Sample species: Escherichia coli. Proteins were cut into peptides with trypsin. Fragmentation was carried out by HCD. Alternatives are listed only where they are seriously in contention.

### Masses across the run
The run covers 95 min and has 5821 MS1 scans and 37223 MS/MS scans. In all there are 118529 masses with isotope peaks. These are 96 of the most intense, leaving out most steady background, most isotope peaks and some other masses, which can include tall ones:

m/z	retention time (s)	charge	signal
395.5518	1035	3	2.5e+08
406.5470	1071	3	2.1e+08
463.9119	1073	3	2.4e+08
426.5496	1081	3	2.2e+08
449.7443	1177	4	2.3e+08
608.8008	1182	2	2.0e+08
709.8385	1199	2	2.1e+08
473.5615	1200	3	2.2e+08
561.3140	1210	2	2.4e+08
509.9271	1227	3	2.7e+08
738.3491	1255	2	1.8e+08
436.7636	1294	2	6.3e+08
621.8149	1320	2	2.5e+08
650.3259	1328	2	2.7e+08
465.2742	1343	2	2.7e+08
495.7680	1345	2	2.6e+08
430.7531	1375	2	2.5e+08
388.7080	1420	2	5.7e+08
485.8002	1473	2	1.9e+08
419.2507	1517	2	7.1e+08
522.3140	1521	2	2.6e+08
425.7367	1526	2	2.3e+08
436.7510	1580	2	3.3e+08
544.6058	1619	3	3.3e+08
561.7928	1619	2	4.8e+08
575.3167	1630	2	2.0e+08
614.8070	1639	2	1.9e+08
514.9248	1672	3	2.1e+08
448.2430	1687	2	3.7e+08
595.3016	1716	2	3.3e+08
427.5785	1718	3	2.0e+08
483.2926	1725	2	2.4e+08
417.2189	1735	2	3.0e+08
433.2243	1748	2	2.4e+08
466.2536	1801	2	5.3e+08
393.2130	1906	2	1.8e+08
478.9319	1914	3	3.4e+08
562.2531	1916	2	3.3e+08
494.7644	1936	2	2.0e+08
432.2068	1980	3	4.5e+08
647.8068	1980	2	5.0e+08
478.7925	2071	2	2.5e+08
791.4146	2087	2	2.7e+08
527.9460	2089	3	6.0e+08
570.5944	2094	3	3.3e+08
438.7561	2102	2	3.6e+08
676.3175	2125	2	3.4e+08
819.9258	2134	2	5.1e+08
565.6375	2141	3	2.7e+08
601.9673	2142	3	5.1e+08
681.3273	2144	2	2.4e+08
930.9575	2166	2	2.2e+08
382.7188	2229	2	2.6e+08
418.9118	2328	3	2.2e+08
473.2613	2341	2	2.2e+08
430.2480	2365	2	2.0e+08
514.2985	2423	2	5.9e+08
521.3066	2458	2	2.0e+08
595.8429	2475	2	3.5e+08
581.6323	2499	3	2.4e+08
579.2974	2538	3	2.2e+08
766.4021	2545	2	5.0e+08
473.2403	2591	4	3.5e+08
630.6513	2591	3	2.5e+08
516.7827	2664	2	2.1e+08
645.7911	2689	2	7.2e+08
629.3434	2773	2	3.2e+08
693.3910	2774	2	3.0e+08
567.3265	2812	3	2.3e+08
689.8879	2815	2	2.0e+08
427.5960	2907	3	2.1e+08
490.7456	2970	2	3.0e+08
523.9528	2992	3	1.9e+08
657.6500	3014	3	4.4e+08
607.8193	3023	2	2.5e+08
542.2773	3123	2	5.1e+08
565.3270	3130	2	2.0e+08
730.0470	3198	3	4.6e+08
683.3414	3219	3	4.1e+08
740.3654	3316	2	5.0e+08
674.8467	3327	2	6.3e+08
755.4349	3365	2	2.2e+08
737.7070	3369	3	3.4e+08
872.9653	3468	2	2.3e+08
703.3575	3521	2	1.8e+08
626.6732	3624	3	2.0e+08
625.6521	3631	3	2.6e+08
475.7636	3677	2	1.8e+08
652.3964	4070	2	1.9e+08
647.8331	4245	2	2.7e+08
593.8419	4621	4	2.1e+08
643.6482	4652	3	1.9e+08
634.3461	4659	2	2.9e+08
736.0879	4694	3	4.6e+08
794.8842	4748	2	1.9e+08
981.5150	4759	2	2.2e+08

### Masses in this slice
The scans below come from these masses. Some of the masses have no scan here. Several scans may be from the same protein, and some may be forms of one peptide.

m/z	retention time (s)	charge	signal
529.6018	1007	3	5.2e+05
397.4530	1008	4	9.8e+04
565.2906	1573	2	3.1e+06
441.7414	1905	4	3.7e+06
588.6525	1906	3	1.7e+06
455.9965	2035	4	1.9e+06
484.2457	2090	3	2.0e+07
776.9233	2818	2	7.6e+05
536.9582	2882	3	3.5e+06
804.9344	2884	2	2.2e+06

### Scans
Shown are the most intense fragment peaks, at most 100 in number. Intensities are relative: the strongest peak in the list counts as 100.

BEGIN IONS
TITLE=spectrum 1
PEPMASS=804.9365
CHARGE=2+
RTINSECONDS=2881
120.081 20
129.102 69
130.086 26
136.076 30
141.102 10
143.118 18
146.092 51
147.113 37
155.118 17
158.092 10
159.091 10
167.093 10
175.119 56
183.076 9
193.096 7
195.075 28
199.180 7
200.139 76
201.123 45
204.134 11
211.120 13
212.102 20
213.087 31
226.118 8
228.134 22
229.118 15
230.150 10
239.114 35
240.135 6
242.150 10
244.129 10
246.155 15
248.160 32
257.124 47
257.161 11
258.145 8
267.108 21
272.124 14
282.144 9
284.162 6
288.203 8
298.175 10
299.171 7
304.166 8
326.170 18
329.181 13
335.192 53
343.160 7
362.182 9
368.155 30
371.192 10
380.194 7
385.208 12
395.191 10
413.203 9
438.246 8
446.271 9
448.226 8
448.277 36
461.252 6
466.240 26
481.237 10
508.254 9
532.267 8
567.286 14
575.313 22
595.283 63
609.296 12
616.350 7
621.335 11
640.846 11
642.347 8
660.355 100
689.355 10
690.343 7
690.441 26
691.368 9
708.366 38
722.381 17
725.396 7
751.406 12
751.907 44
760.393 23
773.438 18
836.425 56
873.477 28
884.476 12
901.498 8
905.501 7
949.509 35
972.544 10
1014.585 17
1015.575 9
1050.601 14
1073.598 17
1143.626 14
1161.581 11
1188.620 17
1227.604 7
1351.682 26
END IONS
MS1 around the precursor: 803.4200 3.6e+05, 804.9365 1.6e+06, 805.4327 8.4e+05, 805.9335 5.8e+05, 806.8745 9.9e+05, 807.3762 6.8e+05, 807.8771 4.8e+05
Putative peptide: [Carbamidomethyl]-GITHEIQIPDISTK
Certainty: 0.70
Identified fragments:
129.102	y1-H2O
130.086	y1-NH3
147.113	y1
200.139	a2
228.134	b2
230.150	y2-H2O
248.160	y2
326.170	int IPD
329.181	b3
335.192	y3
362.182	int HEI-H2O
368.155	int THE
371.192	int EIQ
380.194	int HEI
413.203	int PDIS
438.246	a4
448.226	b4-H2O
448.277	y4
466.240	b4
481.237	int ITHE
508.254	int HEIQ
567.286	a5
595.283	b5
640.846	y11^2
642.347	y6-H2O
660.355	y6
691.368	y12^2
708.366	b6
773.438	y7
836.425	b7
884.476	y8-NH3
901.498	y8
949.509	b8
1014.585	y9
1143.626	y10
1161.581	b10

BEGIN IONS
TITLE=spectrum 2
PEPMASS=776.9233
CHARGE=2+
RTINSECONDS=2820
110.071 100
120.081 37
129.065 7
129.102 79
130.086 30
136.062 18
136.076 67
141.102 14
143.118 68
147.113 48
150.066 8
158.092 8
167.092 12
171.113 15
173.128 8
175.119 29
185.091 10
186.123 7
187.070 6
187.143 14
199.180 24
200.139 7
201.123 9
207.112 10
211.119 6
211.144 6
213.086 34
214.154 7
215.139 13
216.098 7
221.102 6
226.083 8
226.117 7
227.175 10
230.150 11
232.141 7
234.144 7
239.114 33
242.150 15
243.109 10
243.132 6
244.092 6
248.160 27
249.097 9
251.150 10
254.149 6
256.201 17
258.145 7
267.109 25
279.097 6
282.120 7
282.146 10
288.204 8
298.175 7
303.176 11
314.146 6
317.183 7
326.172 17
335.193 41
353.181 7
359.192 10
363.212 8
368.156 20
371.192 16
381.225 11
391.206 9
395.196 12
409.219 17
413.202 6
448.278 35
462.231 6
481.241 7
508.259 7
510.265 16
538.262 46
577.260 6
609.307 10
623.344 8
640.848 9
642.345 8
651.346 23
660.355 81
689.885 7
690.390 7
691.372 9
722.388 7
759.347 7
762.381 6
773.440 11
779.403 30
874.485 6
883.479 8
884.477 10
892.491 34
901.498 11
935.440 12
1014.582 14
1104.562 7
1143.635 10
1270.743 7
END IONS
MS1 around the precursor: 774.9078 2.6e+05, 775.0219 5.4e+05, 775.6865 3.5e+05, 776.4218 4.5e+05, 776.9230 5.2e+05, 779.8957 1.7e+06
Putative peptide: GITHEIQIPDISTK isolated at M+1
Certainty: 0.99
Identified fragments:
110.071	Imm-H
129.102	y1-H2O
130.086	y1-NH3
143.118	a2
147.113	y1
171.113	b2
173.128	int IS-CO
185.091	int PD-CO
187.143	int IT-CO
201.123	int IS
211.119	int TH-CO
211.144	int IP
213.086	int PD
214.154	int IQ-CO
215.139	int IT
221.102	int TH-H2O
230.150	y2-H2O
239.114	int TH
242.150	int IQ
243.132	int EI
248.160	y2
249.097	int HE-H2O
254.149	b3-H2O
267.109	int HE
317.183	y3-H2O
326.172	int IPD
335.193	y3
353.181	int EIQ-H2O
368.156	int THE
371.192	int EIQ
381.225	a4
391.206	b4-H2O
409.219	b4
413.202	int PDIS
448.278	y4
481.241	int ITHE
510.265	a5
538.262	b5
640.848	y11^2
642.345	y6-H2O
651.346	b6
660.355	y6
691.372	y12^2
762.381	b7-NH3
773.440	y7
779.403	b7
874.485	b8-H2O
883.479	y8-H2O
884.477	y8-NH3
892.491	b8
901.498	y8
1014.582	y9
1104.562	b10
1143.635	y10

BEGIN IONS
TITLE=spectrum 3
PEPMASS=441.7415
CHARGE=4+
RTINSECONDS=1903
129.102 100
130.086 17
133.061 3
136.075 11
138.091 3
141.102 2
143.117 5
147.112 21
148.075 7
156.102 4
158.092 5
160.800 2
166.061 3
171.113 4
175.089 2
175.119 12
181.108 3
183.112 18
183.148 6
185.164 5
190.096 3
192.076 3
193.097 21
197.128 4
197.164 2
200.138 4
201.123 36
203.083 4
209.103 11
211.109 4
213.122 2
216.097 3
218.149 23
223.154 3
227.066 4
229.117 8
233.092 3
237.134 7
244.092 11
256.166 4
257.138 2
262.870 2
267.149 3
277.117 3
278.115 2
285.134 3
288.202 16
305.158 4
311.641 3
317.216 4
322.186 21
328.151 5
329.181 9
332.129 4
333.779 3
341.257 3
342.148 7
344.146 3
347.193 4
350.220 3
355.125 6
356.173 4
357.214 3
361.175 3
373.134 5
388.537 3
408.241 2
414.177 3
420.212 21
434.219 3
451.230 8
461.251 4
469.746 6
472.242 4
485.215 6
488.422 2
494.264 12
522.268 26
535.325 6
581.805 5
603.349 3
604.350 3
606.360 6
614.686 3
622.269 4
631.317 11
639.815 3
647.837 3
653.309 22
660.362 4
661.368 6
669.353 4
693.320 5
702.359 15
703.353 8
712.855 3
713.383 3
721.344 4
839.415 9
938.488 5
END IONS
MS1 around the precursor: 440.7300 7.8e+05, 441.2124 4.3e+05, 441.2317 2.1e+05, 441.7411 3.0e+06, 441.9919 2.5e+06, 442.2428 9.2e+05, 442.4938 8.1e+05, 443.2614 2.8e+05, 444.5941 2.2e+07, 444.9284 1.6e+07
Putative peptide: IKVEDQLVHAHFEAK
Certainty: 0.99
Identified fragments:
129.102	y1-H2O
130.086	y1-NH3
147.112	y1
200.138	y2-H2O
201.123	y2-NH3
211.109	y5^3
218.149	y2
329.181	y3-H2O
341.257	b3
344.146	int VED
347.193	y3
350.220	int LVH
355.125	int EDQ-H2O
356.173	int AHF
357.214	int KVE
373.134	int EDQ
414.177	int HFE
420.212	y7^2
469.746	y8^2
472.242	int KVED
485.215	int AHFE
494.264	y4
581.805	y10-NH3^2
631.317	y5
647.837	y11^2
702.359	y6
703.353	y12-H2O^2
713.383	b6
839.415	y7
938.488	y8

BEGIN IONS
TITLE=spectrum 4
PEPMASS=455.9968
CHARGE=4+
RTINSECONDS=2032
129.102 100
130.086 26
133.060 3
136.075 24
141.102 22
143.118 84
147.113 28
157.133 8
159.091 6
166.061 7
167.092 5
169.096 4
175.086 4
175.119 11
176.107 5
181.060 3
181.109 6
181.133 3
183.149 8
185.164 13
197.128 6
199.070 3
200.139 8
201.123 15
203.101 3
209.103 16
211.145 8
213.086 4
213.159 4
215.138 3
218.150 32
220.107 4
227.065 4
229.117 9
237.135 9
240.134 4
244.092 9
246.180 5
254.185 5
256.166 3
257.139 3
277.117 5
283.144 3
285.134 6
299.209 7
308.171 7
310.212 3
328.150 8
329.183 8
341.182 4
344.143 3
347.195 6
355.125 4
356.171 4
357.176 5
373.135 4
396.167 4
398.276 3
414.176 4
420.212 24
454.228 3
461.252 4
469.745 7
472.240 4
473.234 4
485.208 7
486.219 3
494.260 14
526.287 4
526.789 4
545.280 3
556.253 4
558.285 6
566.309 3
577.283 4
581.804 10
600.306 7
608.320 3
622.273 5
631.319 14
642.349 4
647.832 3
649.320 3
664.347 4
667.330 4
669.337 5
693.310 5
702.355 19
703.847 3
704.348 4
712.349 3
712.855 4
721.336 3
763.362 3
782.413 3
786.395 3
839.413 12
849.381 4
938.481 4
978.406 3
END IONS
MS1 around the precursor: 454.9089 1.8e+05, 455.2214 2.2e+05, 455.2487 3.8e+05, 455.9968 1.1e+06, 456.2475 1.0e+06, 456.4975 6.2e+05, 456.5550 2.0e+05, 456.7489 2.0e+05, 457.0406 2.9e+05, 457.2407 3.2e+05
Against scan 3, this peptide measures about 57.02 Da heavier. The peaks in common include that scan's y4, y5, y6, y7, y7^2, y8, y8^2 and y11^2. Shifted by that mass: scan 3's b3 to 398.276.
Putative peptide: [Carbamidomethyl]-IKVEDQLVHAHFEAK
Certainty: 0.70
Identified fragments:
129.102	y1-H2O
130.086	y1-NH3
141.102	b2-H2O^2
143.118	a1
147.113	y1
181.109	int HA-CO
185.164	int LV-CO
200.139	y2-H2O
201.123	y2-NH3
209.103	int HA
213.159	int LV
218.150	y2
229.117	int VE
237.135	int VH
244.092	int DQ
257.139	int HF-CO
277.117	int FE
285.134	int HF
299.209	b2
308.171	int VHA
329.183	y3-H2O
344.143	int VED
347.195	y3
355.125	int EDQ-H2O
356.171	int AHF
357.176	int DQL
373.135	int EDQ
396.167	int HFE-H2O
398.276	b3
414.176	int HFE
420.212	y7^2
469.745	y8^2
472.240	int KVED
486.219	int EDQL
494.260	y4
526.287	y9^2
526.789	y9^2 13C
581.804	y10-NH3^2
631.319	y5
642.349	b5
647.832	y11^2
702.355	y6
712.349	y12^2
712.855	y12^2 13C
839.413	y7
938.481	y8

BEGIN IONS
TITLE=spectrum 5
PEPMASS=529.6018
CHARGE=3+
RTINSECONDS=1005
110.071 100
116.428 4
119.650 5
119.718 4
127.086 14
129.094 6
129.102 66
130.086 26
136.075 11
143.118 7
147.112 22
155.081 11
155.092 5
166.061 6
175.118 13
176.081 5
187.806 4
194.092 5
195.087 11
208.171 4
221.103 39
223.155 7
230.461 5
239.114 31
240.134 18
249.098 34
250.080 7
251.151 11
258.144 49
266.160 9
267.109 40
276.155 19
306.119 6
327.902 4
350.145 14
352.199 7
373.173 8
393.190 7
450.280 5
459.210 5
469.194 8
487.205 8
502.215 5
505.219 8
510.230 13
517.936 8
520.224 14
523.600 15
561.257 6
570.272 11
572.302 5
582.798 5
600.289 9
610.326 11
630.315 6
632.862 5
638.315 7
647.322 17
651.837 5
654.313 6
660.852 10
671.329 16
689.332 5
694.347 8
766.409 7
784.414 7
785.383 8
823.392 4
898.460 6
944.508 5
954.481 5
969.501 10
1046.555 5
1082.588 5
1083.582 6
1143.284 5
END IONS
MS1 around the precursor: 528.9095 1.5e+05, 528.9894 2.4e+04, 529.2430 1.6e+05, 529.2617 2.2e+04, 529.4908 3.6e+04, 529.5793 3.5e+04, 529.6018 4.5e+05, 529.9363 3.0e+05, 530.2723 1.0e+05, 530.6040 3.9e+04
Putative peptide: EHTHLALHKEDEK
Certainty: 0.99
Identified fragments:
110.071	Imm-H
129.102	y1-H2O
130.086	y1-NH3
147.112	y1
223.155	int HL-CO
239.114	a2
249.098	b2-H2O
251.151	int HL
258.144	y2-H2O
266.160	int HK
267.109	b2
276.155	y2
350.145	b3-H2O
352.199	int THL
373.173	y3-H2O
393.190	y6^2
450.280	int ALHK
487.205	b4-H2O
502.215	y4-H2O
505.219	b4
510.230	int HKED
520.224	y4
523.600	p-H2O^3
600.289	b5-H2O
610.326	y10^2
630.315	y5-H2O
647.322	b11-H2O^2
651.837	y11-H2O^2
660.852	y11^2
671.329	b6-H2O
689.332	b6
784.414	b7-H2O
785.383	y6
898.460	y7
969.501	y8
1082.588	y9

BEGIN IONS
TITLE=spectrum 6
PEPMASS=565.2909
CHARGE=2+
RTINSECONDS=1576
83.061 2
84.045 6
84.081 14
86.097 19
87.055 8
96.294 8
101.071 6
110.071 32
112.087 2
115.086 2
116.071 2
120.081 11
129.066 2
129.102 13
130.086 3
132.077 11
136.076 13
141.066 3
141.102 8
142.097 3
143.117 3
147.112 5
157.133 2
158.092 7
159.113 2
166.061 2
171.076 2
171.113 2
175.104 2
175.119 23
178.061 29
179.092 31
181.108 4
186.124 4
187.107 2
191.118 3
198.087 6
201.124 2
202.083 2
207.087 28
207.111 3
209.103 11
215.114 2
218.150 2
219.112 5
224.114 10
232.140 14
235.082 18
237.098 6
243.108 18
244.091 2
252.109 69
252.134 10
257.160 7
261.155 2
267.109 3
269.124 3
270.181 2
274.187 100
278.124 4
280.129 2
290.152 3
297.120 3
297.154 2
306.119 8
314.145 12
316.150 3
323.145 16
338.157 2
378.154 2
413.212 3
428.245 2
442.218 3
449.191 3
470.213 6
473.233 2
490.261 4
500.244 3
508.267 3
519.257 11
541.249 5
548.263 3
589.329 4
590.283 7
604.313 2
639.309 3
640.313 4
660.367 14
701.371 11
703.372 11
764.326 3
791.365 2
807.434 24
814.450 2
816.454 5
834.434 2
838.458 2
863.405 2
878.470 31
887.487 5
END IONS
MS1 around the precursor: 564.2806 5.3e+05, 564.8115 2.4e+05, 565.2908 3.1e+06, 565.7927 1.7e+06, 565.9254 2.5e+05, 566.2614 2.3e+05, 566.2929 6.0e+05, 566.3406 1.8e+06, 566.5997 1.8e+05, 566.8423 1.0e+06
Putative peptide: [Carbamidomethyl]-GHAFAVTDVR
Certainty: 0.80
Competing matches: GH[Carbamidomethyl]AFAVTDVR (prob. 0.05)
Localization is not certain.
Identified fragments for the first candidate:
87.055	a1
110.071	Imm-H
112.087	Imm-R-NH3
120.081	Imm-F
143.117	int AV-CO
158.092	y1-NH3
171.113	int AV
175.119	y1
181.108	int HA-CO
191.118	int AF-CO
201.124	int VT
209.103	int HA
219.112	int AF
224.114	a2
252.109	b2
257.160	y2-NH3
274.187	y2
290.152	int AFA
316.150	int VTD
323.145	b3
442.218	a4
470.213	b4
473.233	y4-NH3
490.261	y4
508.267	y9^2
541.249	b5
589.329	y5
640.313	b6
660.367	y6
807.434	y7
878.470	y8

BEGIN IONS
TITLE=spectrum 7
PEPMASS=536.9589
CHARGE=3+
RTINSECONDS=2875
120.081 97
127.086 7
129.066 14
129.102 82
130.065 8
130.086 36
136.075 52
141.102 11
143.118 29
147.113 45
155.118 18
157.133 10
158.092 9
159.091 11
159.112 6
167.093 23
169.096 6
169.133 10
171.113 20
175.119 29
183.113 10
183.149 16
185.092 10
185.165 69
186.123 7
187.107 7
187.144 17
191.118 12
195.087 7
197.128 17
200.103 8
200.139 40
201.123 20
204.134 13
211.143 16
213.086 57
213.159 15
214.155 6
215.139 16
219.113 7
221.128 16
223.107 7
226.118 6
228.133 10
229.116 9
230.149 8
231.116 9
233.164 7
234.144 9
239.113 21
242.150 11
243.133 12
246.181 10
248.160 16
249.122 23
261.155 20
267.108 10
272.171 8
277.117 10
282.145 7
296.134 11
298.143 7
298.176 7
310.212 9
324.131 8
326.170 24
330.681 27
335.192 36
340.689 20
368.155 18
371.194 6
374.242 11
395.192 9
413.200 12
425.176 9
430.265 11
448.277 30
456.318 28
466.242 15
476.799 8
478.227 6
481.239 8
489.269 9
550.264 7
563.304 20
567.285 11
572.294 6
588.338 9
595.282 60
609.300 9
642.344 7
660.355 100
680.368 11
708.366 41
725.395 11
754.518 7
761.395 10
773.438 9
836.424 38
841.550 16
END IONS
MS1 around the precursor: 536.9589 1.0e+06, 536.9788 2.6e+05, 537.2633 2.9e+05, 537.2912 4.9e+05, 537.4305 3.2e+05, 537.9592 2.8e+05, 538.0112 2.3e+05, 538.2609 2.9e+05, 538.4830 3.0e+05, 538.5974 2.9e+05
Putative peptide: [Carbamidomethyl]-GITHEIQIPDISTK
Certainty: 0.55
Competing matches: GITH[Carbamidomethyl]EIQIPDISTK (prob. 0.15)
Localization is not certain.
Identified fragments for the first candidate:
129.102	y1-H2O
130.086	y1-NH3
147.113	y1
200.139	a2
228.133	b2
230.149	y2-H2O
248.160	y2
298.143	b5^2
326.170	int IPD
330.681	y6^2
335.192	y3
368.155	int THE
371.194	int EIQ
413.200	int PDIS
430.265	y4-H2O
448.277	y4
466.242	b4
481.239	int ITHE
563.304	y5
567.285	a5
572.294	b10-H2O^2
595.282	b5
642.344	y6-H2O
660.355	y6
680.368	a6
708.366	b6
773.438	y7
836.424	b7

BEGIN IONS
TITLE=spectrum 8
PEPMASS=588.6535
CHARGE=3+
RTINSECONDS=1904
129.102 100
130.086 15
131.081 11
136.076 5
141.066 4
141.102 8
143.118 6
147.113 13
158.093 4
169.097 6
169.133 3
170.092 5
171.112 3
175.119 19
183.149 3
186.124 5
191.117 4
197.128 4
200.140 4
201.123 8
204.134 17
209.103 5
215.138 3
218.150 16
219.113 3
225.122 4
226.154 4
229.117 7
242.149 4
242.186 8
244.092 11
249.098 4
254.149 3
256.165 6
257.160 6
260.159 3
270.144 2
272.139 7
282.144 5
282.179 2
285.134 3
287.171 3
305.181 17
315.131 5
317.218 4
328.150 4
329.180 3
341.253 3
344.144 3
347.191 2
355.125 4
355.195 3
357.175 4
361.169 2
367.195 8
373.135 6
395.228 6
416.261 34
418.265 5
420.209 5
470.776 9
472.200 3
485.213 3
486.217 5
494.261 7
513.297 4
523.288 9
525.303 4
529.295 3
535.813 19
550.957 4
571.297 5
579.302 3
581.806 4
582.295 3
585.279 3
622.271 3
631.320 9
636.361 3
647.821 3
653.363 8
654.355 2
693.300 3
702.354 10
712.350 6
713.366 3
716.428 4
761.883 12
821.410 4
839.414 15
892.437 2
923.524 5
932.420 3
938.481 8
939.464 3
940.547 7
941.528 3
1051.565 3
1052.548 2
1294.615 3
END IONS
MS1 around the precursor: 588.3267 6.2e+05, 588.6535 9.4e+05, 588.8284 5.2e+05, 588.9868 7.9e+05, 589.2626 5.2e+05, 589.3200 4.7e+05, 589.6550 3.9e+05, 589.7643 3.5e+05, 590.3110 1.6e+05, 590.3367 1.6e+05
Same neutral mass as scan 3, in a different charge state and at about the same time. Shared peaks include that scan's y2, y3, y4, y5, y6, y7, y7^2 and y8.
Putative peptide: IKVEDQLVHAHFEAK
Certainty: 0.99
Identified fragments:
129.102	y1-H2O
130.086	y1-NH3
147.113	y1
200.140	y2-H2O
201.123	y2-NH3
218.150	y2
242.186	b2
329.180	y3-H2O
341.253	b3
344.144	int VED
347.191	y3
355.125	int EDQ-H2O
357.175	int DQL
373.135	int EDQ
420.209	y7^2
472.200	int VEDQ
485.213	int AHFE
486.217	int EDQL
494.261	y4
523.288	b9-NH3^2
550.957	y14^3
581.806	y10-NH3^2
631.320	y5
702.354	y6
712.350	y12^2
761.883	y13^2
821.410	y7-H2O
839.414	y7
938.481	y8
1051.565	y9

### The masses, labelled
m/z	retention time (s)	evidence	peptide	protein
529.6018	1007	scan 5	EHTHLALHKEDEK	narZ
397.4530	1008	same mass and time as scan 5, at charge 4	EHTHLALHKEDEK	narZ
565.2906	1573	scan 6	[Carbamidomethyl]-GHAFAVTDVR (site uncertain)	nrfA
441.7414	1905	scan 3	IKVEDQLVHAHFEAK	nrfA
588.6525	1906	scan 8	IKVEDQLVHAHFEAK	nrfA
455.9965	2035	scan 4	[Carbamidomethyl]-IKVEDQLVHAHFEAK (uncertain)	nrfA, if the peptide is right
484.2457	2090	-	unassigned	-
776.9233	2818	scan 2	GITHEIQIPDISTK isolated at M+1	nrfA
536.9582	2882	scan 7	[Carbamidomethyl]-GITHEIQIPDISTK (uncertain)	nrfA, if the peptide is right
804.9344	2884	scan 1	[Carbamidomethyl]-GITHEIQIPDISTK (uncertain)	nrfA, if the peptide is right

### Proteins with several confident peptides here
- Scans 2, 3, 6 and 8: 3 peptides of Cytochrome c-552 (nrfA, P0ABL0). These scans cover residues 93-102, 341-355 and 424-437 of its 478 residues. Scans 1, 4 and 7 may belong here too.